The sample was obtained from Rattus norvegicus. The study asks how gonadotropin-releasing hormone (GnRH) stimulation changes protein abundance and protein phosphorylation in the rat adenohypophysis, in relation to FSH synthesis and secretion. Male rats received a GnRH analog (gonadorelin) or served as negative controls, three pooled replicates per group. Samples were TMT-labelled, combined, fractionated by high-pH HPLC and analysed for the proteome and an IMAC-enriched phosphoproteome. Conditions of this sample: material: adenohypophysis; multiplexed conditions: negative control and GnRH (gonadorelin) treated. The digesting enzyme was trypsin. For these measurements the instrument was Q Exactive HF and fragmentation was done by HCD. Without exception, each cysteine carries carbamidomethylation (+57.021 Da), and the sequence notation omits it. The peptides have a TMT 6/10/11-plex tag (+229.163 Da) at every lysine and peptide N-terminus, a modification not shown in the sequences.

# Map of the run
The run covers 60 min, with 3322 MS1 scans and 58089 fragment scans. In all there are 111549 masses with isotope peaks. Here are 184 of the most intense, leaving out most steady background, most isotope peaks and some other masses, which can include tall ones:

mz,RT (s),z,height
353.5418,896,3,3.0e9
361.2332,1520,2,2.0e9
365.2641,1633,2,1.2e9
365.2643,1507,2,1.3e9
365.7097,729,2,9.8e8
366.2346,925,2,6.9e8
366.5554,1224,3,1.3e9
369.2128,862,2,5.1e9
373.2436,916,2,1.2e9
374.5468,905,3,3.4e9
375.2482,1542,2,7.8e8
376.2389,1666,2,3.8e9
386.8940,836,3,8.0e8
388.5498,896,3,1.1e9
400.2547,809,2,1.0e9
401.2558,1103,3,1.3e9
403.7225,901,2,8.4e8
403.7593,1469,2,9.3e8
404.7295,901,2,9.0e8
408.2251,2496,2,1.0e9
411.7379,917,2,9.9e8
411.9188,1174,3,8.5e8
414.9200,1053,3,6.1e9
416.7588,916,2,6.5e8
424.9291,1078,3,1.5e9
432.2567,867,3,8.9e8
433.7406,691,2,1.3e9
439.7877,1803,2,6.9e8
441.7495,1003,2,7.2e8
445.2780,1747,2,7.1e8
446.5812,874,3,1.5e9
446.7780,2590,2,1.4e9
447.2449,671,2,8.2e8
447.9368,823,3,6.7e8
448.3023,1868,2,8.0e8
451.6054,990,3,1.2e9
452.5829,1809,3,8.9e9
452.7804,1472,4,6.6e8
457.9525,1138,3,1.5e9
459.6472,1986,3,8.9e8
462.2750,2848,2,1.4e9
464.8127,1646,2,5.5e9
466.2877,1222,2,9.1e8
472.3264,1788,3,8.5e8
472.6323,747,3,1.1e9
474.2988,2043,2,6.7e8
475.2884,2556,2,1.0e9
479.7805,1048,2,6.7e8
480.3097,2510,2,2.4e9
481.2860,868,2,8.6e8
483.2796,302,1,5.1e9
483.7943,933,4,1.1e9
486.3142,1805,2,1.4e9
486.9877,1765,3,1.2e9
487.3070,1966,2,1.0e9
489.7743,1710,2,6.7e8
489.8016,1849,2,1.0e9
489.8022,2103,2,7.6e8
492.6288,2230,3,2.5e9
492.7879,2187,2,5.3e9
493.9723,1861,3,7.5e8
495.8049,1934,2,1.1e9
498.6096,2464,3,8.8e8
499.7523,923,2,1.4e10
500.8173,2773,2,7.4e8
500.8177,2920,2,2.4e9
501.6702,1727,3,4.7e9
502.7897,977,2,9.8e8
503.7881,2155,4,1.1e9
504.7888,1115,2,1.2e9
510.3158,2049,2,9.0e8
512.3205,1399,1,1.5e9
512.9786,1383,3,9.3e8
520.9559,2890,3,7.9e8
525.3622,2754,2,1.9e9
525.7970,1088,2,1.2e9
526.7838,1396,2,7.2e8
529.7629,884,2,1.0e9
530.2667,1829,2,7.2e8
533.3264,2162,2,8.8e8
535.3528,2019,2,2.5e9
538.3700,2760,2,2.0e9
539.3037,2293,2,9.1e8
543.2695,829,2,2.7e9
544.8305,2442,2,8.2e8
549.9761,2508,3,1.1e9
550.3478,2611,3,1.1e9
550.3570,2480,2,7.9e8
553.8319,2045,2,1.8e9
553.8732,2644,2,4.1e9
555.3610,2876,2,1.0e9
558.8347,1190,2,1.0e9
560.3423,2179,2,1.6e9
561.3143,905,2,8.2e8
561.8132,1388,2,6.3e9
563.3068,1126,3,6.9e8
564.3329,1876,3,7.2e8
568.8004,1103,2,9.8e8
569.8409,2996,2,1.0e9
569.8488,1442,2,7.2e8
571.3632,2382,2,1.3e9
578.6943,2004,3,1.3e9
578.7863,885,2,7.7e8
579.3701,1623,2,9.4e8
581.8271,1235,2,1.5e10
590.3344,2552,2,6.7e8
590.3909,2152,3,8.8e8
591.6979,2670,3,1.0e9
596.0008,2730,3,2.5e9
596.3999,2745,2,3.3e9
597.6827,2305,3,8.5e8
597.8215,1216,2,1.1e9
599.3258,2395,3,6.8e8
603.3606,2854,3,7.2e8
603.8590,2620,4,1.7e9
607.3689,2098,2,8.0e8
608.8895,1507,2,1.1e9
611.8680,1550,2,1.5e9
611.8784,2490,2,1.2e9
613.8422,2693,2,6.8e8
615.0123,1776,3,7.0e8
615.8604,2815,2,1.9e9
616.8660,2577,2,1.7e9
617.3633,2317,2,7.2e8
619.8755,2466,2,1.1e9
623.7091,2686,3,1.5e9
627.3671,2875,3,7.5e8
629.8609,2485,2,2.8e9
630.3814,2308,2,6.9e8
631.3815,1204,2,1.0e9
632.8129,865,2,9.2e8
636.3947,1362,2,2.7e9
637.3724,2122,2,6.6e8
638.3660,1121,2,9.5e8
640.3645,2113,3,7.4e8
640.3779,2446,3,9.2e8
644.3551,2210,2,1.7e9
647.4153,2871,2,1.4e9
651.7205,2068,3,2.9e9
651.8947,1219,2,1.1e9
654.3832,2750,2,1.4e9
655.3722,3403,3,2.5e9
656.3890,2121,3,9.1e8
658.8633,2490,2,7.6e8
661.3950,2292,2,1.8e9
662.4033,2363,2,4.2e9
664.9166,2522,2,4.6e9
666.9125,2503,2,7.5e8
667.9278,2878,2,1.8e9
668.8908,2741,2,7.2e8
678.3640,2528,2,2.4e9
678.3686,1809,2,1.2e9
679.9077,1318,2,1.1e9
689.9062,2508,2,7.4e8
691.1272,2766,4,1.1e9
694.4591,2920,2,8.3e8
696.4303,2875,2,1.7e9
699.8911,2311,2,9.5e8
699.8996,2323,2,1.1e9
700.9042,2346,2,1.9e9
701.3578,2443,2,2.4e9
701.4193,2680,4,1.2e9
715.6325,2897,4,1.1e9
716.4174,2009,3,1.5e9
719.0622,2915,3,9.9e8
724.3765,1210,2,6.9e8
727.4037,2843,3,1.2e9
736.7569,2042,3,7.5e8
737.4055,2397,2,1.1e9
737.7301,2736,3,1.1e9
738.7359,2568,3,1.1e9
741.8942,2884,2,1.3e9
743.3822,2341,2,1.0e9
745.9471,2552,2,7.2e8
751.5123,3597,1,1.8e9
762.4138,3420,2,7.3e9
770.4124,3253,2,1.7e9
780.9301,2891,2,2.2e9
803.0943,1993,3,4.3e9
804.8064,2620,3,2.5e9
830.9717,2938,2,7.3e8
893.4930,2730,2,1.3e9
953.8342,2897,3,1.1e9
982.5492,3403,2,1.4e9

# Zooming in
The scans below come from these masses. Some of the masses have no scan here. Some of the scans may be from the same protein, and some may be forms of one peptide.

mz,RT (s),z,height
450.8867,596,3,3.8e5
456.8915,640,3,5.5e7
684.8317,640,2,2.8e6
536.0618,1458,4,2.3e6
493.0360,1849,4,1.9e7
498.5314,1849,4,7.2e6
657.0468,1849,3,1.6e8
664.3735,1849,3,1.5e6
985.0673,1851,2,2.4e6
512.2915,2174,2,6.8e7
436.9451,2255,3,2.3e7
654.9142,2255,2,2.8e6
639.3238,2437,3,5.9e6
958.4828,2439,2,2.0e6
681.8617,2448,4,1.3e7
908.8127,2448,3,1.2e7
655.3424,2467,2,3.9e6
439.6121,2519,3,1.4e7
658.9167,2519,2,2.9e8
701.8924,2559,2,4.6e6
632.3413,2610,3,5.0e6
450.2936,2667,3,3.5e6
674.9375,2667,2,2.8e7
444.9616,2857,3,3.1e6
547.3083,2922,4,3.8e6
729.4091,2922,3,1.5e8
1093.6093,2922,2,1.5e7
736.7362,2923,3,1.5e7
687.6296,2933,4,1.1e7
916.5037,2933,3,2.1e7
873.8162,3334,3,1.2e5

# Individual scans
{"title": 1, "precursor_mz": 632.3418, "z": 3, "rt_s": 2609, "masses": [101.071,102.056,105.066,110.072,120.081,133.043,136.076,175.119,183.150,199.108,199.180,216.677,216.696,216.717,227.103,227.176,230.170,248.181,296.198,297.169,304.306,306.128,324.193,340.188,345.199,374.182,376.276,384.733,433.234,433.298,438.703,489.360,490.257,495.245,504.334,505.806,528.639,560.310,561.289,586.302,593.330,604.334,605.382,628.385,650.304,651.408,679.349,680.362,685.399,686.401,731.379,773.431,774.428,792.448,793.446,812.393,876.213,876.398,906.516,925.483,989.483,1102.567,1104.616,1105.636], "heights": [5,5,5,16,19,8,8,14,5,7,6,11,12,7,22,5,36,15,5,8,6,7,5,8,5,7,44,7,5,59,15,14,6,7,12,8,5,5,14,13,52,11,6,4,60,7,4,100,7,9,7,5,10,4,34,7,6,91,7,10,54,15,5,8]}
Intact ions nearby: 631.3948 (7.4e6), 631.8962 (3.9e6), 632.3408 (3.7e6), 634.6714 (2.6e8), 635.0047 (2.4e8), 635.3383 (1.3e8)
Identified fragments:
m/z 102.056: imm. E
m/z 133.043: imm. C(cam)
m/z 199.108: int. PE-CO
m/z 199.180: int. LL-CO
m/z 227.103: int. PE
m/z 227.176: int. LL
m/z 230.170: whole tag
m/z 297.169: y(3)++
m/z 340.188: int. PEL
m/z 376.276: y(1)
m/z 433.298: y(2)
m/z 586.302: b(4)-CH4SO
m/z 593.330: y(3)
m/z 650.304: b(4)
m/z 680.362: y(4)
m/z 793.446: y(5)
m/z 876.398: b(6)
m/z 925.483: b(7)-CH4SO
m/z 989.483: b(7)
m/z 1102.567: b(8)
Candidates, best first: {"SM[Oxidation]ADPELLLSCGK": "99%"}
From: Protein transport protein Sec31A (Sec31a, Q9Z2Q1)

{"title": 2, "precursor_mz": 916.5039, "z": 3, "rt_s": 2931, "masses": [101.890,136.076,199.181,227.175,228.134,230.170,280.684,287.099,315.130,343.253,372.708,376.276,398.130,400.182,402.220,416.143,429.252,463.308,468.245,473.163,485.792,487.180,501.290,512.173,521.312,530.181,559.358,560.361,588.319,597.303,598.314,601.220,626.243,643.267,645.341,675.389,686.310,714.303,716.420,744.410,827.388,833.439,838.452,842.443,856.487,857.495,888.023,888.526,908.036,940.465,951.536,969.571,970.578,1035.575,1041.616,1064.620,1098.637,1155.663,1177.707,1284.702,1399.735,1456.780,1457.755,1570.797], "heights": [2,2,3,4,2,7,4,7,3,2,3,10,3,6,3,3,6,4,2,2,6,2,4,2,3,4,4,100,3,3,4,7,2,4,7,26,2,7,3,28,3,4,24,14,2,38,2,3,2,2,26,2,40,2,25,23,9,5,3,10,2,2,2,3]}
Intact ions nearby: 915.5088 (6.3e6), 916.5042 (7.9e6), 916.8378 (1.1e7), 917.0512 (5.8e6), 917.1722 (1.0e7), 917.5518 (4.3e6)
Identified fragments:
m/z 136.076: imm. Y
m/z 199.181: int. LI-CO
m/z 227.175: int. LI
m/z 228.134: int. NI
m/z 230.170: whole tag
m/z 280.684: y(3)++
m/z 287.099: int. N[Deamidated]GN
m/z 315.130: int. AGGE
m/z 376.276: y(1)
m/z 400.182: int. N[Deamidated]GNI
m/z 402.220: b(2)
m/z 416.143: int. EN[Deamidated]GN
m/z 463.308: y(2)
m/z 501.290: b(3)
m/z 560.361: y(3)
m/z 588.319: b(4)
m/z 645.341: b(5)
m/z 675.389: y(4)
m/z 716.420: a(6)
m/z 744.410: b(6)
m/z 838.452: y(5)
m/z 857.495: b(7)
m/z 951.536: y(6)
m/z 970.578: b(8)
m/z 1041.616: b(9)
m/z 1064.620: y(7)
m/z 1098.637: b(10)
m/z 1155.663: b(11)
m/z 1177.707: y(8)
m/z 1284.702: b(12)
m/z 1399.735: b(13)
m/z 1570.797: b(15)
Candidates, best first: {"GDVSGVLIAGGEN[Deamidated]GNIILYDPSK": "95%"}
From: Protein transport protein Sec31A (Sec31a, Q9Z2Q1)

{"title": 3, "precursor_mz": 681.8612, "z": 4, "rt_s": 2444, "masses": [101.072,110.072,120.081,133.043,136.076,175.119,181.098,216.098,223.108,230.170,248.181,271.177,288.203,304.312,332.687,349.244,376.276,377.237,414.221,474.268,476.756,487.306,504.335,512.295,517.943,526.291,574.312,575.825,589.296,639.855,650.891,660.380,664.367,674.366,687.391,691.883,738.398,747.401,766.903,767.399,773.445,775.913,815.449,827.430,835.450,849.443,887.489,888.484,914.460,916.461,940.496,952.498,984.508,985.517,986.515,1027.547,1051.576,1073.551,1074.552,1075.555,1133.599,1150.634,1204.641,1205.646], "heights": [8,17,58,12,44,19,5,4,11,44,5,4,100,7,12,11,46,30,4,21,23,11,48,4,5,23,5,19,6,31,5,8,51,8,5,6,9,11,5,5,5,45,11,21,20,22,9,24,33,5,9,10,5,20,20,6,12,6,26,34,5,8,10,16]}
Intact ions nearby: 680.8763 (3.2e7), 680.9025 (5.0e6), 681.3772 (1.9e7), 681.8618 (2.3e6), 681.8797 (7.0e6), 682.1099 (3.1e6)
Identified fragments:
m/z 101.072: imm. Q
m/z 110.072: imm. H
m/z 120.081: imm. F
m/z 133.043: imm. C(cam)
m/z 136.076: imm. Y
m/z 216.098: int. QS
m/z 230.170: whole tag
m/z 332.687: y(3)++
m/z 376.276: y(1)
m/z 414.221: y(4)++
m/z 476.756: b(6)++
m/z 487.306: y(2)-NH3
m/z 504.335: y(2)
m/z 526.291: b(7)++
m/z 574.312: b(3)
m/z 575.825: b(8)++
m/z 639.855: b(9)++
m/z 664.367: y(3)
m/z 674.366: b(10)-H2O++
m/z 687.391: b(4)
m/z 738.398: b(11)-H2O++
m/z 747.401: b(11)++
m/z 766.903: b(12)-H2O++
m/z 767.399: b(12)-NH3++
m/z 775.913: b(12)++
m/z 815.449: b(5)
m/z 827.430: y(4)
m/z 849.443: b(13)++
m/z 914.460: y(5)
m/z 940.496: b(15)-H2O++
m/z 952.498: b(6)
m/z 1027.547: y(6)
m/z 1051.576: b(7)
m/z 1150.634: b(8)
Candidates, best first: {"SEQLQHVVQSQGFISYCQK": "99%"}
From: Protein transport protein Sec31A (Sec31a, Q9Z2Q1)

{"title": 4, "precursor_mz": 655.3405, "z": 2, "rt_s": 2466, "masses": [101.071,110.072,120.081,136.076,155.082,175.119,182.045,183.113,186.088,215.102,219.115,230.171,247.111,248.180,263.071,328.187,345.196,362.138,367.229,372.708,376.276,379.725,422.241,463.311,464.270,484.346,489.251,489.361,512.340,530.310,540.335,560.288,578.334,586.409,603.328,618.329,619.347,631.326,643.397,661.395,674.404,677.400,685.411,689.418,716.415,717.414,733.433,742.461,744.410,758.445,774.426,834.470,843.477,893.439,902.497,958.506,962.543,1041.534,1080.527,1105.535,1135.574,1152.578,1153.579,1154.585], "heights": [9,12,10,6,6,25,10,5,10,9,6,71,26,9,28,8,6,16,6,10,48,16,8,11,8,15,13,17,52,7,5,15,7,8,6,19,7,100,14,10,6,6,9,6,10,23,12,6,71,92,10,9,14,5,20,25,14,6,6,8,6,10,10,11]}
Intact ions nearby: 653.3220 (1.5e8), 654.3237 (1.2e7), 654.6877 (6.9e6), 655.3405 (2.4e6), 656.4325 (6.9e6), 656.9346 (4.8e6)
Identified fragments:
m/z 101.071: imm. Q
m/z 120.081: imm. F
m/z 175.119: y(1)
m/z 230.171: whole tag
m/z 345.196: b(1)
m/z 464.270: a(2)
m/z 893.439: b(5)
m/z 1135.574: b(7)
Candidates, best first: {"DFLCQIER": "80%"}
From: E3 ubiquitin-protein ligase HERC2 (Herc2, A0A0G2JUC9), if the peptide is right

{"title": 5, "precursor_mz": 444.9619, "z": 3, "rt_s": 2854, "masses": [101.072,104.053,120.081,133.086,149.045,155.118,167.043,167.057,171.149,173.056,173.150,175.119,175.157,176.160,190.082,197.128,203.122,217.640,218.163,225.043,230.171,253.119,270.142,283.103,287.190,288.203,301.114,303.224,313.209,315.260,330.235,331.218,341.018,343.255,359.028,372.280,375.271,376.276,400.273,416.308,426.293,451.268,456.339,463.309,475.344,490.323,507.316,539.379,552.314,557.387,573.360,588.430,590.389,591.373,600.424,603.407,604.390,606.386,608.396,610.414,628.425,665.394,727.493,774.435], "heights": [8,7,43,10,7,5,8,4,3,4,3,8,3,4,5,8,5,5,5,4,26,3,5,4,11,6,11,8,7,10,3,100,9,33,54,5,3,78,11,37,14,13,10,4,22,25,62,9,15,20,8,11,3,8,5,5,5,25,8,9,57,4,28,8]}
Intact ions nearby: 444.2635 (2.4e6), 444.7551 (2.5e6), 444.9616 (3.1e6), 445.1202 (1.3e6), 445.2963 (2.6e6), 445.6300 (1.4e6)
Identified fragments:
m/z 104.053: imm. M
m/z 230.171: whole tag
m/z 315.260: a(1)
m/z 343.255: b(1)
m/z 376.276: y(1)
m/z 456.339: b(2)
m/z 507.316: y(2)
m/z 539.379: b(3)-H2O
m/z 557.387: b(3)
m/z 606.386: y(3)
m/z 610.414: b(4)-H2O
m/z 628.425: b(4)
m/z 727.493: b(5)
Candidates, best first: {"LITAVVMK": "99%"}
From: Protein transport protein Sec31A (Sec31a, Q9Z2Q1)

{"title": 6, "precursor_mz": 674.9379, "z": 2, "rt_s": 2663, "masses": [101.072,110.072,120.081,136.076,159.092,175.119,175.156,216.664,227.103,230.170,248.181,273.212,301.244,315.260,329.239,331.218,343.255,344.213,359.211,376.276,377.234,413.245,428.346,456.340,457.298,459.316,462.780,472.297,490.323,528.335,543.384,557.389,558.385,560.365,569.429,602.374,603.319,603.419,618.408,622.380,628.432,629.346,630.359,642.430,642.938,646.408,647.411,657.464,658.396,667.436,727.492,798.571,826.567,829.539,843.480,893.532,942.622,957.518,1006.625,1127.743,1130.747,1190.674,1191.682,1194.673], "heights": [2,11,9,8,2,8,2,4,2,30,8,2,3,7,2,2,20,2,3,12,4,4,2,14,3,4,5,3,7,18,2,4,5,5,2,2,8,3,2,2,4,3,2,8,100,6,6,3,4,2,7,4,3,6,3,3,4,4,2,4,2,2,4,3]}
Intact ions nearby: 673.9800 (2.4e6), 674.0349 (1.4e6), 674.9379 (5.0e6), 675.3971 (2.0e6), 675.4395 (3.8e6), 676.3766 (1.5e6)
Compared with scan 5, the neutral mass is about 16.00 Da heavier. Shared peaks include that scan's b(1), b(2), b(3), b(4), b(5) and y(1). Shifted by that mass: that scan's y(3) to 622.380.
Identified fragments:
m/z 230.170: whole tag
m/z 315.260: a(1)
m/z 343.255: b(1)
m/z 376.276: y(1)
m/z 428.346: a(2)
m/z 456.340: b(2)
m/z 459.316: y(2)-CH4SO
m/z 557.389: b(3)
m/z 558.385: y(3)-CH4SO
m/z 622.380: y(3)
m/z 628.432: b(4)
m/z 642.938: precursor-CH4SO++
m/z 727.492: b(5)
m/z 798.571: a(6)
m/z 826.567: b(6)
m/z 829.539: y(6)-CH4SO
m/z 893.532: y(6)
m/z 942.622: y(7)-CH4SO
m/z 1006.625: y(7)
Candidates, best first: {"LITAVVM[Oxidation]K": "99%"}
From: Protein transport protein Sec31A (Sec31a, Q9Z2Q1)

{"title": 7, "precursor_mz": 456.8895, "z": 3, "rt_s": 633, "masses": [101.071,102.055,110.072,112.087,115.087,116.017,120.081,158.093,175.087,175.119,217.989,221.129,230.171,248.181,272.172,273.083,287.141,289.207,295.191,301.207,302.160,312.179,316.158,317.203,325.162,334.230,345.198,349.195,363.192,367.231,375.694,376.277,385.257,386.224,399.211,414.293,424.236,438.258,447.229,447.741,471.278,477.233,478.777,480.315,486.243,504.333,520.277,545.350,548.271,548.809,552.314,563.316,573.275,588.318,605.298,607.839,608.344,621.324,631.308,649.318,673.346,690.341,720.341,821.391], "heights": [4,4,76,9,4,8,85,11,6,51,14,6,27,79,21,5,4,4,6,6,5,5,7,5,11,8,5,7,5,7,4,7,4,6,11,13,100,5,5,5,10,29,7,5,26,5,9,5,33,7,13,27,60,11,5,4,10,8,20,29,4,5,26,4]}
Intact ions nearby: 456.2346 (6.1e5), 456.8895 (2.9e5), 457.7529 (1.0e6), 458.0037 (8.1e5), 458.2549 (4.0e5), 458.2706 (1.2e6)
Identified fragments:
m/z 110.072: imm. H
m/z 112.087: imm. R-NH3
m/z 120.081: imm. F
m/z 158.093: y(1)-NH3
m/z 175.119: y(1)
m/z 230.171: whole tag
m/z 287.141: y(5)++
m/z 289.207: a(1)
m/z 312.179: y(2)
m/z 317.203: b(1)
m/z 399.211: y(3)
m/z 477.233: b(2)
m/z 486.243: y(4)
m/z 520.277: a(3)
m/z 548.271: b(3)
m/z 573.275: y(5)
m/z 621.324: a(4)
m/z 631.308: b(4)-H2O
m/z 649.318: b(4)
m/z 720.341: y(6)
m/z 821.391: y(7)
Candidates, best first: {"SCATFSSSHR": "99%"}
From: Protein transport protein Sec31A (Sec31a, Q9Z2Q1)

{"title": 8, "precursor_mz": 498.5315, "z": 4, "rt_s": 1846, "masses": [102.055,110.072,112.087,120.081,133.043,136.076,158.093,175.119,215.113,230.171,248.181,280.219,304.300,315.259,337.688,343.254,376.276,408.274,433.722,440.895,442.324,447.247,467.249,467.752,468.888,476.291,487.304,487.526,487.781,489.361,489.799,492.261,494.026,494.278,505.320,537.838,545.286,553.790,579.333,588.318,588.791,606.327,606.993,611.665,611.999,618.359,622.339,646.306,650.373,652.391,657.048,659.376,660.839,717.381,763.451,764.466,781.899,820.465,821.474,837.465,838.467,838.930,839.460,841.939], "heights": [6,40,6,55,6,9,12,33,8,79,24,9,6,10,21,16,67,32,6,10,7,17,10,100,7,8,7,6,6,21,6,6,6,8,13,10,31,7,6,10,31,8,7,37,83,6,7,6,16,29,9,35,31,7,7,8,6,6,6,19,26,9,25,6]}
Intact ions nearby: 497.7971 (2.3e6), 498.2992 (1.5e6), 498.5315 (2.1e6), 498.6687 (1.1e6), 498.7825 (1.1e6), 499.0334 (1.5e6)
Identified fragments:
m/z 102.055: imm. E
m/z 120.081: imm. F
m/z 230.171: whole tag
m/z 376.276: y(1)
m/z 408.274: b(3)++
m/z 487.304: b(5)++
m/z 494.026: precursor-H2O++++
m/z 494.278: precursor-NH3++++
m/z 505.320: y(2)
m/z 588.791: y(8)++
m/z 646.306: y(9)++
m/z 652.391: y(3)
Candidates, best first: {"KIDASQTDFEK plus a sodium ion in place of a proton (+21.982 Da), site not determined": "90%"}
From: Protein transport protein Sec31A (Sec31a, Q9Z2Q1)

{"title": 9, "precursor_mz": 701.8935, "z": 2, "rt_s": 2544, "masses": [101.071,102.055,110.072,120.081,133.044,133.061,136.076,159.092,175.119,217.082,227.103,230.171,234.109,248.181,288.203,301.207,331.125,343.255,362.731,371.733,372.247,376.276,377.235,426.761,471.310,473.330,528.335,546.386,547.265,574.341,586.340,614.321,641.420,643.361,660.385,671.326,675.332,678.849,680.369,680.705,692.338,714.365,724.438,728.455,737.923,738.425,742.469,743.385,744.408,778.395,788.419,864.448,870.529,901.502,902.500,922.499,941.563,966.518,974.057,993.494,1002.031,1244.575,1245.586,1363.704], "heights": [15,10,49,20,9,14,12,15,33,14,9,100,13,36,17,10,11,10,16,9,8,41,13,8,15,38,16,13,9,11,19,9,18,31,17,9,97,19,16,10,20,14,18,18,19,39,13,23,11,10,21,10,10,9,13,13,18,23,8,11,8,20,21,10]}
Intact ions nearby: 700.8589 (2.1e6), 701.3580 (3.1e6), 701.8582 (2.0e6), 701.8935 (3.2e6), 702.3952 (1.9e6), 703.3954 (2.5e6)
Identified fragments:
m/z 101.071: imm. Q
m/z 133.061: y(1)
m/z 217.082: y(2)-NH3
m/z 230.171: whole tag
m/z 234.109: y(2)
m/z 301.207: b(1)
m/z 331.125: y(3)-H2O
m/z 528.335: b(3)
m/z 641.420: b(4)
m/z 742.469: b(5)
m/z 870.529: b(6)
m/z 941.563: b(7)
Candidates, best first: {"AVQLTQALDTN": "90%"}
From: Protein transport protein Sec31A (Sec31a, Q9Z2Q1)

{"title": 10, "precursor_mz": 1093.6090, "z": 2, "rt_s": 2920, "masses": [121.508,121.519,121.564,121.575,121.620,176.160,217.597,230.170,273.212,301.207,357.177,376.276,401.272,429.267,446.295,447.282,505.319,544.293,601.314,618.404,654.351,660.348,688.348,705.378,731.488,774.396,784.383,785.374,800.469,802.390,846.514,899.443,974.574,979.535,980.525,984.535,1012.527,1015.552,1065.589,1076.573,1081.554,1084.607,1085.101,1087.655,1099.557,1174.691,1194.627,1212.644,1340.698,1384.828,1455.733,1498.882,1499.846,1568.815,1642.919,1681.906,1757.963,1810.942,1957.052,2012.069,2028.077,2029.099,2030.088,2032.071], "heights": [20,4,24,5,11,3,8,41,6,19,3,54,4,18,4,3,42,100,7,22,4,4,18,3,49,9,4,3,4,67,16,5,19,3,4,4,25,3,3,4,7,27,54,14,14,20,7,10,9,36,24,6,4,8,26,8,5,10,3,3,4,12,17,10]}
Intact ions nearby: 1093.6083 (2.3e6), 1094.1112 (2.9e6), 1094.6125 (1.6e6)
Identified fragments:
m/z 230.170: whole tag
m/z 273.212: a(1)
m/z 301.207: b(1)
m/z 357.177: int. LQD
m/z 376.276: y(1)
m/z 401.272: a(2)
m/z 429.267: b(2)
m/z 505.319: y(2)
m/z 544.293: b(3)
m/z 601.314: b(4)
m/z 618.404: y(3)
m/z 654.351: int. PLSLQD
m/z 660.348: a(5)
m/z 688.348: b(5)
m/z 731.488: y(4)
m/z 774.396: a(6)
m/z 784.383: b(6)-H2O
m/z 802.390: b(6)
m/z 846.514: y(5)
m/z 899.443: b(7)
m/z 974.574: y(6)
m/z 984.535: a(8)
m/z 1012.527: b(8)
m/z 1081.554: b(9)-H2O
m/z 1084.607: precursor-H2O++
m/z 1085.101: precursor-NH3++
m/z 1087.655: y(7)
m/z 1099.557: b(9)
m/z 1174.691: y(8)
m/z 1194.627: b(10)-H2O
m/z 1212.644: b(10)
m/z 1340.698: b(11)
m/z 1384.828: y(10)
m/z 1455.733: b(12)
m/z 1498.882: y(11)
m/z 1568.815: b(13)
m/z 1642.919: y(13)
m/z 1681.906: b(14)
m/z 1757.963: y(14)
m/z 1810.942: b(15)
Candidates, best first: {"AQDGSNPLSLQDLIEK": "99%"}
From: Protein transport protein Sec31A (Sec31a, Q9Z2Q1)

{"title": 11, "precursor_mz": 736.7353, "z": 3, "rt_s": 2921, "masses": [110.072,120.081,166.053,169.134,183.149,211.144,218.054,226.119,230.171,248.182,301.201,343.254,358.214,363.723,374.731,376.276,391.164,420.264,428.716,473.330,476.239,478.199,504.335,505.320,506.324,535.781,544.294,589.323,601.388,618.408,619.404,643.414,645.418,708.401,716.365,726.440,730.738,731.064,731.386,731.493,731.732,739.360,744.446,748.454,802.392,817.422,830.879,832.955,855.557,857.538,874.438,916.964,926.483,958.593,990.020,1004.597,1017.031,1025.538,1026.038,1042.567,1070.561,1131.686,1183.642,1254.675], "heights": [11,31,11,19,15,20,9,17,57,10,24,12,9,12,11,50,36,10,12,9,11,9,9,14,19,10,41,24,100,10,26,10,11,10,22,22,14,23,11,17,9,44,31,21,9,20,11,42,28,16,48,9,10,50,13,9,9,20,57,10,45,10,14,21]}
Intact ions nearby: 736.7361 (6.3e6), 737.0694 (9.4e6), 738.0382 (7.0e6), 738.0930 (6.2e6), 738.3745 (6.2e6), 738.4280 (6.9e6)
Identified fragments:
m/z 230.171: whole tag
m/z 376.276: y(1)
m/z 505.320: y(2)
m/z 544.294: b(3)
m/z 618.408: y(3)
m/z 730.738: precursor-H2O+++
m/z 731.064: precursor-NH3+++
m/z 731.493: y(4)
m/z 802.392: b(6)
m/z 832.955: y(13)++
Candidates, best first: {"AQDGSNPLSLQDLIEK with a sodium ion in place of a proton (+21.982 Da) (unlocalised)": "40%"}
From: Protein transport protein Sec31A (Sec31a, Q9Z2Q1), if the peptide is right

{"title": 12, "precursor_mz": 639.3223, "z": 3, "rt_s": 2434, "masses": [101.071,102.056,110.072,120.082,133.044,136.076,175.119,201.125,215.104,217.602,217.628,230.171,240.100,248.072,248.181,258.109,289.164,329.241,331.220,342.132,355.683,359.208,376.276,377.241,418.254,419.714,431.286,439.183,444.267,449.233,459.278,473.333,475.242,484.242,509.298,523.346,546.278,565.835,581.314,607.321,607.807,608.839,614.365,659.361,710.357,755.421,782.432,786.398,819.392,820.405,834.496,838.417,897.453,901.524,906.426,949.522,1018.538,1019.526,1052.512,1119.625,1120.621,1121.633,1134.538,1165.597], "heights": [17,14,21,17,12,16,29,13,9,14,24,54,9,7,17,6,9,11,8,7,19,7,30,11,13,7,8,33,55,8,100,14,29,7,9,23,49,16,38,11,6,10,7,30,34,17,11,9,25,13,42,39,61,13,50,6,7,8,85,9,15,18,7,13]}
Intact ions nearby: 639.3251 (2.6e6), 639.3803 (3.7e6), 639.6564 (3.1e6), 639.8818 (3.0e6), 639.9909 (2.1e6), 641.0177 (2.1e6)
Identified fragments:
m/z 101.071: imm. Q
m/z 102.056: imm. E
m/z 133.044: imm. C(cam)
m/z 175.119: y(1)
m/z 230.171: whole tag
m/z 289.164: y(2)
m/z 331.220: b(1)
m/z 342.132: int. PED
m/z 431.286: a(2)
m/z 439.183: int. PPED
m/z 459.278: b(2)
m/z 475.242: y(3)
m/z 546.278: y(4)
m/z 659.361: y(5)
m/z 782.432: b(5)
m/z 819.392: y(6)
m/z 897.453: b(6)
m/z 906.426: y(7)
m/z 1134.538: y(9)
Candidates, best first: {"TQPPEDISCIAWNR": "99%"}
From: Protein transport protein Sec31A (Sec31a, Q9Z2Q1)

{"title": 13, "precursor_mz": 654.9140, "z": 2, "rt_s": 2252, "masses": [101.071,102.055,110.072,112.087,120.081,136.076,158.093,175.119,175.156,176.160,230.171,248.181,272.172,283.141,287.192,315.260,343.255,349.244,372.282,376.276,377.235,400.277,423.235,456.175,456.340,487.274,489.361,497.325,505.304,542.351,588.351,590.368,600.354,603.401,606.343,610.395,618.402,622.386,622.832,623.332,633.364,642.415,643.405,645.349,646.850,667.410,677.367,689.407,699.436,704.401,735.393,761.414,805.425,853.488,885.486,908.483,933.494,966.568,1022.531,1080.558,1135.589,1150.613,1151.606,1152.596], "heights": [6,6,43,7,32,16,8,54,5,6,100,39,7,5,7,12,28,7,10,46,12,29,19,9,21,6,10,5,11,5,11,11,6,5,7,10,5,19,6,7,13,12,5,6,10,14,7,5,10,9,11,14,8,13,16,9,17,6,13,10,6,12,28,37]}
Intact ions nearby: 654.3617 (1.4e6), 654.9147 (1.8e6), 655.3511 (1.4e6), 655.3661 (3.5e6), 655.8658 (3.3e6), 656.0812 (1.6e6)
Identified fragments:
m/z 110.072: imm. H
m/z 230.171: whole tag
m/z 315.260: a(1)
m/z 343.255: b(1)
m/z 376.276: y(1)
m/z 456.340: b(2)
m/z 610.395: y(3)
m/z 642.415: b(3)
m/z 667.410: y(4)
m/z 699.436: b(4)
m/z 853.488: y(5)
m/z 966.568: y(6)
Candidates, best first: {"LIWGPHK": "95%"}
From: Protein transport protein Sec31A (Sec31a, Q9Z2Q1)
Apparently also in the isolation window: GAEIVADTFR/2 at m/z 654.36, with y(1) 175.119, y(3) 423.235, b(3) 487.274, b(4) 600.354, b(7) 885.486

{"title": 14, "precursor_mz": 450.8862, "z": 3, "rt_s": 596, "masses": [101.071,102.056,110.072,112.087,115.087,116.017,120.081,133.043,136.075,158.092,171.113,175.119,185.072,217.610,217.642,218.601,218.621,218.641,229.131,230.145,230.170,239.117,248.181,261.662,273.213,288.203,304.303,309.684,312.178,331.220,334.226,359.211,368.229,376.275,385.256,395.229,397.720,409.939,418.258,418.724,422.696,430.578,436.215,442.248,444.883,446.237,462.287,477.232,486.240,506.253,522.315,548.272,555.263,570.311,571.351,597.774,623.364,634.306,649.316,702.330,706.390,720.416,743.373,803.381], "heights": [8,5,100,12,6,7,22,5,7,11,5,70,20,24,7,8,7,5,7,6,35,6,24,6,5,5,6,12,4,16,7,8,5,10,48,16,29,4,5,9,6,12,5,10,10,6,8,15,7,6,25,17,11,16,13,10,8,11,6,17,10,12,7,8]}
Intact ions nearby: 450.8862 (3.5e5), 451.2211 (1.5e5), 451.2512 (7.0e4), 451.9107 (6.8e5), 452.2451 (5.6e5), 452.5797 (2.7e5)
Relative to scan 7, the neutral mass is about 18.01 Da lighter. The peaks in common include scan 7's b(2), b(3), b(4), y(1), y(2) and y(4). Shifted by that mass: that scan's y(5) to 555.263, y(6) to 702.330, y(7) to 803.381.
Identified fragments:
m/z 110.072: imm. H
m/z 112.087: imm. R-NH3
m/z 120.081: imm. F
m/z 133.043: imm. C(cam)
m/z 158.092: y(1)-NH3
m/z 175.119: y(1)
m/z 230.170: whole tag
m/z 312.178: y(2)
m/z 444.883: precursor-H2O+++
m/z 477.232: b(2)
m/z 486.240: y(4)
m/z 548.272: b(3)
m/z 555.263: y(5)
m/z 649.316: b(4)
m/z 702.330: y(6)
m/z 803.381: y(7)
Candidates, best first: {"SCATFS[Dehydrated]SSHR": "75%", "SCATFSS[Dehydrated]SHR": "5%", "SCATFSSS[Dehydrated]HR": "5%"}
Too few site-determining ions to place the modification firmly.
From: Protein transport protein Sec31A (Sec31a, Q9Z2Q1)

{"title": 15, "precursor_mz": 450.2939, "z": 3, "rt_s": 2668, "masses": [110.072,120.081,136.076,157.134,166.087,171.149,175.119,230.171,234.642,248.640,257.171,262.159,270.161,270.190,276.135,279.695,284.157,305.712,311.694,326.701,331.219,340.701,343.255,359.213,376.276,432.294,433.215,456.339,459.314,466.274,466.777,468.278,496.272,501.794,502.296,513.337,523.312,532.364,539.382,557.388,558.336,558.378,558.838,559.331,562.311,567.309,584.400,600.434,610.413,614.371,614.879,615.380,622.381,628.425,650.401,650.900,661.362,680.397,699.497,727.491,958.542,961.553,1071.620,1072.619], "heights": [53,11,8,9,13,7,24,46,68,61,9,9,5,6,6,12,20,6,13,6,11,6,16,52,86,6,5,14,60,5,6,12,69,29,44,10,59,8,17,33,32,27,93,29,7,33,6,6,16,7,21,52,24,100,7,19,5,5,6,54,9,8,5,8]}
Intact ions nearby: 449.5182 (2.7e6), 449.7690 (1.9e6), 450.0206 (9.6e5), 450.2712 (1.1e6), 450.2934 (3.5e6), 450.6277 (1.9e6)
The same neutral mass as scan 6, at another charge and at about the same time. Recurring here: that scan's b(1), b(2), b(3), b(4), b(5), y(1) and y(3).
Identified fragments:
m/z 230.171: whole tag
m/z 262.159: y(2)++
m/z 279.695: y(3)-CH4SO++
m/z 311.694: y(3)++
m/z 343.255: b(1)
m/z 376.276: y(1)
m/z 456.339: b(2)
m/z 459.314: y(2)-CH4SO
m/z 523.312: y(2)
m/z 557.388: b(3)
m/z 558.378: y(3)-CH4SO
m/z 610.413: b(4)-H2O
m/z 622.381: y(3)
m/z 628.425: b(4)
m/z 699.497: a(5)
m/z 727.491: b(5)
Candidates, best first: {"LITAVVM[Oxidation]K": "99%"}
From: Protein transport protein Sec31A (Sec31a, Q9Z2Q1)

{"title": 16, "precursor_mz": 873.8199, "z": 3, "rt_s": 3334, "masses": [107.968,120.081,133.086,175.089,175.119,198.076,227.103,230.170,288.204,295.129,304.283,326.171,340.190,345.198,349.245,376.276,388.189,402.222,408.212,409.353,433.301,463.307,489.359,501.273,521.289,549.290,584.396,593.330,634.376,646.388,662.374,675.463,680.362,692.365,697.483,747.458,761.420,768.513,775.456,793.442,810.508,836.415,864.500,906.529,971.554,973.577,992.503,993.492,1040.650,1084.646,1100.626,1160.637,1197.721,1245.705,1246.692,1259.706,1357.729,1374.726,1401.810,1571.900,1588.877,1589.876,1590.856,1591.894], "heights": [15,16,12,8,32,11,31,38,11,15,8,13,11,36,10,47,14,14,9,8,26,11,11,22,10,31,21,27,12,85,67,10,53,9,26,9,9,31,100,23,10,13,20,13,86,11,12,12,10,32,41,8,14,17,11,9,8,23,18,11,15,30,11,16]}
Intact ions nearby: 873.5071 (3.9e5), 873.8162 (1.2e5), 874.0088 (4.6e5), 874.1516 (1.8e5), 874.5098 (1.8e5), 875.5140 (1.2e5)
Relative to scan 1, the neutral mass is about 724.43 Da heavier. Recurring here: that scan's y(1), y(2), y(3), y(4) and y(5). Moved by the same mass: that scan's b(4) to 1374.726 (b(11) here).
Identified fragments:
m/z 230.170: whole tag
m/z 376.276: y(1)
m/z 433.301: y(2)
m/z 584.396: b(4)
m/z 593.330: y(3)
m/z 680.362: y(4)
m/z 697.483: b(5)
m/z 768.513: b(6)
m/z 793.442: y(5)
m/z 906.529: y(6)
m/z 1245.705: y(9)
m/z 1259.706: b(10)
m/z 1374.726: b(11)
Candidates, best first: {"GILAIAWSM[Oxidation]ADPELLLSCGK": "99%"}
From: Protein transport protein Sec31A (Sec31a, Q9Z2Q1)
Apparently also in the isolation window: DGFLLPIDLSSLAR/2 at m/z 873.51, with y(1) 175.119, b(2) 402.222, b(3) 549.290, y(6) 646.388, b(4) 662.374, y(7) 761.420, b(5) 775.456, y(9) 971.554, b(8) 1100.626, y(11) 1197.721, y(13) 1401.810

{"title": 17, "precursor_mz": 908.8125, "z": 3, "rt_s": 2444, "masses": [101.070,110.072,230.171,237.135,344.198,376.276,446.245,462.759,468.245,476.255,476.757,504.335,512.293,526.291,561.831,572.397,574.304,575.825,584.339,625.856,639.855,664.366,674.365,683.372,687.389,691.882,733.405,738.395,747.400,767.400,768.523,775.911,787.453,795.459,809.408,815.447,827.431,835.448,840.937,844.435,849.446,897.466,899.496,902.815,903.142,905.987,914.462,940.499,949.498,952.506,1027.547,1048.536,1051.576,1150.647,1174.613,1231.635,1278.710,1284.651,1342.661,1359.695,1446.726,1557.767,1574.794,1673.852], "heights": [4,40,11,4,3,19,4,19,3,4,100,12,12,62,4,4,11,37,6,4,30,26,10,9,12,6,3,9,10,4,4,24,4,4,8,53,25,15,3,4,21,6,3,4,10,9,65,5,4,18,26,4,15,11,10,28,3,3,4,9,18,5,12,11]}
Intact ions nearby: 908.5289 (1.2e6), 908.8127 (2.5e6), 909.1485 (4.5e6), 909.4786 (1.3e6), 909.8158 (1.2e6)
The same neutral mass as scan 3, in a different charge state and at about the same time. Shared peaks include scan 3's b(12)++, b(13)++, y(1), y(2), y(3), y(4), y(5) and y(6).
Identified fragments:
m/z 101.070: imm. Q
m/z 110.072: imm. H
m/z 230.171: whole tag
m/z 237.135: int. HV
m/z 376.276: y(1)
m/z 446.245: b(2)
m/z 468.245: b(6)-NH3++
m/z 476.757: b(6)++
m/z 504.335: y(2)
m/z 526.291: b(7)++
m/z 574.304: b(3)
m/z 575.825: b(8)++
m/z 639.855: b(9)++
m/z 664.366: y(3)
m/z 674.365: b(10)-H2O++
m/z 683.372: b(10)++
m/z 687.389: b(4)
m/z 738.395: b(11)-H2O++
m/z 747.400: b(11)++
m/z 767.400: b(12)-NH3++
m/z 775.911: b(12)++
m/z 787.453: a(5)
m/z 815.447: b(5)
m/z 827.431: y(4)
m/z 840.937: b(13)-NH3++
m/z 849.446: b(13)++
m/z 897.466: b(14)-NH3++
m/z 902.815: precursor-H2O+++
m/z 903.142: precursor-NH3+++
m/z 905.987: b(14)++
m/z 914.462: y(5)
m/z 940.499: b(15)-H2O++
m/z 949.498: b(15)++
m/z 952.506: b(6)
m/z 1027.547: y(6)
m/z 1051.576: b(7)
m/z 1150.647: b(8)
m/z 1174.613: y(7)
m/z 1231.635: y(8)
m/z 1278.710: b(9)
m/z 1342.661: y(9)-NH3
m/z 1359.695: y(9)
m/z 1446.726: y(10)
m/z 1557.767: y(11)-NH3
m/z 1574.794: y(11)
m/z 1673.852: y(12)
Candidates, best first: {"SEQLQHVVQSQGFISYCQK": "99%"}
From: Protein transport protein Sec31A (Sec31a, Q9Z2Q1)

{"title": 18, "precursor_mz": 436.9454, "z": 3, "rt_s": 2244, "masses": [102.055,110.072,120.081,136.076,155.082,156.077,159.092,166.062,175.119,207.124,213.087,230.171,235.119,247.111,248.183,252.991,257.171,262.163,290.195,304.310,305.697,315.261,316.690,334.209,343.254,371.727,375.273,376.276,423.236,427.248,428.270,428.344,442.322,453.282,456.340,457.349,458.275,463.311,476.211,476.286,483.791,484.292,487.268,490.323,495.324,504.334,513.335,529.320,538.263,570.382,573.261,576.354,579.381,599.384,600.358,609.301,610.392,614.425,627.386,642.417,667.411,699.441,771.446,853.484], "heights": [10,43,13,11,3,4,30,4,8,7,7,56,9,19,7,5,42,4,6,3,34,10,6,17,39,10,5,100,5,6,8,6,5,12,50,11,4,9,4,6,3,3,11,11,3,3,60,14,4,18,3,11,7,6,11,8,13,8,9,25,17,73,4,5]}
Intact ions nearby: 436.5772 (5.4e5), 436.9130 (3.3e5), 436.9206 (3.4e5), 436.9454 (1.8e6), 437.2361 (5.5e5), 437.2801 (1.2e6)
The same neutral mass as scan 13, in a different charge state and at about the same time. Shared peaks include scan 13's b(1), b(2), b(3), b(4), y(1), y(3), y(4) and y(5).
Identified fragments:
m/z 110.072: imm. H
m/z 155.082: int. GP
m/z 159.092: imm. W
m/z 207.124: int. PH-CO
m/z 230.171: whole tag
m/z 235.119: int. PH
m/z 257.171: y(2)++
m/z 305.697: y(3)++
m/z 315.261: a(1)
m/z 334.209: y(4)++
m/z 343.254: b(1)
m/z 376.276: y(1)
m/z 427.248: y(5)++
m/z 428.344: a(2)
m/z 456.340: b(2)
m/z 458.275: b(6)-H2O++
m/z 483.791: y(6)++
m/z 484.292: y(6)++ 13C
m/z 495.324: y(2)-H2O
m/z 513.335: y(2)
m/z 610.392: y(3)
m/z 614.425: a(3)
m/z 642.417: b(3)
m/z 667.411: y(4)
m/z 699.441: b(4)
m/z 853.484: y(5)
Candidates, best first: {"LIWGPHK": "99%"}
From: Protein transport protein Sec31A (Sec31a, Q9Z2Q1)

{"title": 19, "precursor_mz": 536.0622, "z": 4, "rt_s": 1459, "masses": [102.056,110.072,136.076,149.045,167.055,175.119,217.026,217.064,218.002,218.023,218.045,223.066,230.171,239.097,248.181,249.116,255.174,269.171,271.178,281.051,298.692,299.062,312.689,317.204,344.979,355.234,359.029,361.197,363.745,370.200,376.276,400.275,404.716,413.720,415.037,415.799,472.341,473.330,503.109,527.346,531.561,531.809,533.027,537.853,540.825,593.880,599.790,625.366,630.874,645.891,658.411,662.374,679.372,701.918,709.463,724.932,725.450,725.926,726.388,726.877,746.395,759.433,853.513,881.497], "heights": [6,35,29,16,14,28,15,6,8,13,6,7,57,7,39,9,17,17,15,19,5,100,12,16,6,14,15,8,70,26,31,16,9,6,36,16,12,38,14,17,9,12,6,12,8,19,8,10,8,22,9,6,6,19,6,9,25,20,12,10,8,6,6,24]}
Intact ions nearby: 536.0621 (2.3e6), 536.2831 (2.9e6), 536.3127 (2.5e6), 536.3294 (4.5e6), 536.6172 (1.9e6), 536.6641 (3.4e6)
Identified fragments:
m/z 102.056: imm. E
m/z 110.072: imm. H
m/z 230.171: whole tag
m/z 269.171: b(3)++
m/z 312.689: b(4)++
m/z 361.197: b(5)-H2O++
m/z 370.200: b(5)++
m/z 376.276: y(1)
m/z 400.275: b(2)
m/z 404.716: b(6)-H2O++
m/z 413.720: b(6)++
m/z 415.799: y(3)++
m/z 472.341: y(4)++
m/z 473.330: y(2)
m/z 531.561: precursor-H2O++++
m/z 531.809: precursor-NH3++++
m/z 593.880: y(6)++
m/z 599.790: b(9)++
m/z 658.411: y(7)++
m/z 701.918: y(8)++
m/z 759.433: y(9)++
Candidates, best first: {"LGHSDSEDQLKPK": "99%"}
From: E3 ubiquitin-protein ligase HERC2 (Herc2, A0A0G2JUC9)

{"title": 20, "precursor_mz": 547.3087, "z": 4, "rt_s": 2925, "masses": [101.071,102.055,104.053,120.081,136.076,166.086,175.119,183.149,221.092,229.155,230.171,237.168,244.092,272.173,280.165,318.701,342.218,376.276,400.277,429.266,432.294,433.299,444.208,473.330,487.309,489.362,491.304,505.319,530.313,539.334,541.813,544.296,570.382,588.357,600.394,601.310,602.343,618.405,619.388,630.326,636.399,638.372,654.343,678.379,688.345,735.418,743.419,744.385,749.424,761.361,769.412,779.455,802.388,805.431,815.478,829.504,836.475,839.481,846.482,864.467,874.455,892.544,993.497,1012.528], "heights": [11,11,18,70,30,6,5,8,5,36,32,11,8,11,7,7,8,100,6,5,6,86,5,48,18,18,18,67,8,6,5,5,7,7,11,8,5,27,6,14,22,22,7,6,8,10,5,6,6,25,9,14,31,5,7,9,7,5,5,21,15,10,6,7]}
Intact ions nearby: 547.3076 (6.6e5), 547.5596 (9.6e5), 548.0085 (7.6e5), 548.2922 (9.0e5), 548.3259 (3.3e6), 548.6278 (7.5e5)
Same neutral mass as scan 10, in a different charge state and at about the same time. The peaks in common include that scan's b(3), b(4), b(5), b(6), b(8), y(1), y(2) and y(3).
Identified fragments:
m/z 101.071: imm. Q
m/z 102.055: imm. E
m/z 230.171: whole tag
m/z 376.276: y(1)
m/z 429.266: b(2)
m/z 444.208: int. SLQD
m/z 487.309: y(2)-H2O
m/z 505.319: y(2)
m/z 544.296: b(3)
m/z 600.394: y(3)-H2O
m/z 601.310: b(4)
m/z 618.405: y(3)
m/z 654.343: int. PLSLQD
m/z 688.345: b(5)
m/z 802.388: b(6)
m/z 1012.528: b(8)
Candidates, best first: {"AQDGSNPLSLQDLIEK": "99%"}
From: Protein transport protein Sec31A (Sec31a, Q9Z2Q1)

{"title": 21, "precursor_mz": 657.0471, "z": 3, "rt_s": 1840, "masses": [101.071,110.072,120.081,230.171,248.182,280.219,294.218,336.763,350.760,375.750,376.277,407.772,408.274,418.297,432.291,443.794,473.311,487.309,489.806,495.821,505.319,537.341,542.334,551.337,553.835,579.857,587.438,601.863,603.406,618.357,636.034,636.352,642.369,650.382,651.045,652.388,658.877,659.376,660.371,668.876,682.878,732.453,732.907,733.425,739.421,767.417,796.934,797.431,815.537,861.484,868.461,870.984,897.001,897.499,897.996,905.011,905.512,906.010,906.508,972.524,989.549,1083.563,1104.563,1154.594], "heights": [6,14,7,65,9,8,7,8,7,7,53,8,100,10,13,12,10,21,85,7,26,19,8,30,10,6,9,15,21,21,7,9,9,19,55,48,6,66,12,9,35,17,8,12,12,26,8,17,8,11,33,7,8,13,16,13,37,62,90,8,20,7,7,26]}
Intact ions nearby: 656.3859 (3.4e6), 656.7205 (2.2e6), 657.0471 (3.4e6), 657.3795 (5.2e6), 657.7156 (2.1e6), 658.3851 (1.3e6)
Compared with scan 8, the neutral mass is about 21.98 Da lighter. Shared peaks include that scan's b(3)++, b(5)++, y(1), y(2) and y(3).
Identified fragments:
m/z 101.071: imm. Q
m/z 120.081: imm. F
m/z 230.171: whole tag
m/z 294.218: b(1)++
m/z 350.760: b(2)++
m/z 376.277: y(1)
m/z 408.274: b(3)++
m/z 443.794: b(4)++
m/z 487.309: b(5)++
m/z 505.319: y(2)
m/z 542.334: b(6)-H2O++
m/z 551.337: b(6)++
m/z 601.863: b(7)++
m/z 651.045: precursor-H2O+++
m/z 652.388: y(3)
m/z 659.376: b(8)++
m/z 732.907: b(9)++
m/z 767.417: y(4)
m/z 797.431: b(10)++
m/z 815.537: b(3)
m/z 868.461: y(5)
m/z 1083.563: y(7)
m/z 1154.594: y(8)
Candidates, best first: {"KIDASQTDFEK": "99%"}
From: Protein transport protein Sec31A (Sec31a, Q9Z2Q1)

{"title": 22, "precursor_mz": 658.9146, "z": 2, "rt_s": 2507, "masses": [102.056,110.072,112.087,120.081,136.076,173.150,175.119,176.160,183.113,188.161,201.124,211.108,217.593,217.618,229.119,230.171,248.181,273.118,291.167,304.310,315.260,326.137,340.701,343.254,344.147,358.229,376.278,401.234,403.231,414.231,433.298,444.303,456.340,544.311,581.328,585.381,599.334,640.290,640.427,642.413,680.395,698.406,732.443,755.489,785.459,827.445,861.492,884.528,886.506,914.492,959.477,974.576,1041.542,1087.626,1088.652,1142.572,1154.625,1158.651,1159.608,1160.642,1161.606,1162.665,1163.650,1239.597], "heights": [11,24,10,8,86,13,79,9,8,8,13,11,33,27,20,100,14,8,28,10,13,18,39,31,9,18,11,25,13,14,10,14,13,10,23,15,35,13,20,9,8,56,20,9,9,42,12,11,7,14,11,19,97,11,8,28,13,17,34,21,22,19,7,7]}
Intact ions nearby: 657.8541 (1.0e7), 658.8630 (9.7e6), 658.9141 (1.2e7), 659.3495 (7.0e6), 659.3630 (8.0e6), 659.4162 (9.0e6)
Identified fragments:
m/z 102.056: imm. E
m/z 230.171: whole tag
m/z 315.260: a(1)
m/z 343.254: b(1)
m/z 376.278: y(1)
m/z 433.298: y(2)
m/z 456.340: b(2)
m/z 585.381: b(3)
m/z 642.413: b(4)
m/z 732.443: y(5)
m/z 755.489: b(5)
m/z 861.492: y(6)
m/z 884.528: b(6)
m/z 974.576: y(7)
Candidates, best first: {"LLEGLQ[Deamidated]GK": "90%"}
From: E3 ubiquitin-protein ligase HERC2 (Herc2, A0A0G2JUC9)

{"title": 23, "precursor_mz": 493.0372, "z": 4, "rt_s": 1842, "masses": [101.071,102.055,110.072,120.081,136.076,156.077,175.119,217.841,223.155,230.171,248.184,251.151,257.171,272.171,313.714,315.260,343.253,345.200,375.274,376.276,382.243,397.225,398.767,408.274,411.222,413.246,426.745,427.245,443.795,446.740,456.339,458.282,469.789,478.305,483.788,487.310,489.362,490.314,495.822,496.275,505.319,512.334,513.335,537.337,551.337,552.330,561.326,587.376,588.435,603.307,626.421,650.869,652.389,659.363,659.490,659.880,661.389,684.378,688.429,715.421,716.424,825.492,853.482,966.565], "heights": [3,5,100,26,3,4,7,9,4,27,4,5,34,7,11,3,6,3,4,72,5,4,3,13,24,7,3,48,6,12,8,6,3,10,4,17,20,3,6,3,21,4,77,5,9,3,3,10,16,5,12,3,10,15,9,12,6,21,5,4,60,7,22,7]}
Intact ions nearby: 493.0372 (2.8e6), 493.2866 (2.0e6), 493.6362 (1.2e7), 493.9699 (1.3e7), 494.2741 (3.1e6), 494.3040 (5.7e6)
Same neutral mass as scan 21, at another charge and at about the same time. The peaks in common include scan 21's b(3)++, b(4)++, b(5)++, b(6)++, y(1), y(2) and y(3).
Identified fragments:
m/z 101.071: imm. Q
m/z 102.055: imm. E
m/z 120.081: imm. F
m/z 230.171: whole tag
m/z 376.276: y(1)
m/z 408.274: b(3)++
m/z 443.795: b(4)++
m/z 478.305: b(5)-H2O++
m/z 487.310: b(5)++
m/z 505.319: y(2)
m/z 551.337: b(6)++
m/z 650.869: b(8)-NH3++
m/z 652.389: y(3)
Candidates, best first: {"KIDASQTDFEK": "99%"}
From: Protein transport protein Sec31A (Sec31a, Q9Z2Q1)
Apparently also in the isolation window: ILMEHIHK/3 at m/z 493.64, with b(2) 456.339, y(2) 513.335, b(3) 587.376, y(3) 626.421, b(4) 716.424, b(5) 853.482, b(6) 966.565

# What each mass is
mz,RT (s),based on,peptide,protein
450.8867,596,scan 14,SCATFS[Dehydrated]SSHR (site uncertain),Sec31a
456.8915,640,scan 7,SCATFSSSHR,Sec31a
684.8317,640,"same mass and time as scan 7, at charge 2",SCATFSSSHR,Sec31a
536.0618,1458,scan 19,LGHSDSEDQLKPK,Herc2
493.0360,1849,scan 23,KIDASQTDFEK,Sec31a
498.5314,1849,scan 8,"KIDASQTDFEK plus a sodium ion in place of a proton (+21.982 Da), site not determined",Sec31a
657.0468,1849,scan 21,KIDASQTDFEK,Sec31a
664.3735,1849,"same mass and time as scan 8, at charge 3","KIDASQTDFEK, carrying a sodium ion in place of a proton (+21.982 Da) at an undetermined site",Sec31a
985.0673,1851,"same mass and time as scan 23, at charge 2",KIDASQTDFEK,Sec31a
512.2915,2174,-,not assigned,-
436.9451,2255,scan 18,LIWGPHK,Sec31a
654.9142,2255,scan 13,LIWGPHK,Sec31a
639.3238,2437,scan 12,TQPPEDISCIAWNR,Sec31a
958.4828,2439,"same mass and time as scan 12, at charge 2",TQPPEDISCIAWNR,Sec31a
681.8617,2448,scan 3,SEQLQHVVQSQGFISYCQK,Sec31a
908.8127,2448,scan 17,SEQLQHVVQSQGFISYCQK,Sec31a
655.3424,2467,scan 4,DFLCQIER (uncertain),"Herc2, if the peptide is right"
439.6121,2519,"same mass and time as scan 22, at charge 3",LLEGLQ[Deamidated]GK,Herc2
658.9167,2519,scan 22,LLEGLQ[Deamidated]GK,Herc2
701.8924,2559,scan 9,AVQLTQALDTN,Sec31a
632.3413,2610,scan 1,SM[Oxidation]ADPELLLSCGK,Sec31a
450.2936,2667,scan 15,LITAVVM[Oxidation]K,Sec31a
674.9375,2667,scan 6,LITAVVM[Oxidation]K,Sec31a
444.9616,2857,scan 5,LITAVVMK,Sec31a
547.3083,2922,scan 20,AQDGSNPLSLQDLIEK,Sec31a
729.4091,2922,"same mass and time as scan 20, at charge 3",AQDGSNPLSLQDLIEK,Sec31a
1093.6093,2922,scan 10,AQDGSNPLSLQDLIEK,Sec31a
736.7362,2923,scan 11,AQDGSNPLSLQDLIEK with a sodium ion in place of a proton (+21.982 Da); the site is not settled (only a guess),"Sec31a, if the peptide is right"
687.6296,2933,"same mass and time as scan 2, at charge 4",GDVSGVLIAGGEN[Deamidated]GNIILYDPSK,Sec31a
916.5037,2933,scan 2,GDVSGVLIAGGEN[Deamidated]GNIILYDPSK,Sec31a
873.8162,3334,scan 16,GILAIAWSM[Oxidation]ADPELLLSCGK,Sec31a

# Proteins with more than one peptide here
- Scans 1, 2, 3, 5, 6, 7, 8, 9, 10, 12, 13, 14, 15, 16, 17, 18, 20, 21 and 23: 11 peptides of Protein transport protein Sec31A (Sec31a, Q9Z2Q1). These scans cover residues 59-68, 72-78, 83-105, 165-178, 262-281, 441-470, 628-635, 708-723 and 730-740 of its 1249 residues. Scan 11 may belong here too.
- Scans 19 and 22: 2 peptides of E3 ubiquitin-protein ligase HERC2 (Herc2, A0A0G2JUC9). These scans cover residues 703-710 and 4125-4137 of its 4836 residues. Scan 4 may belong here too.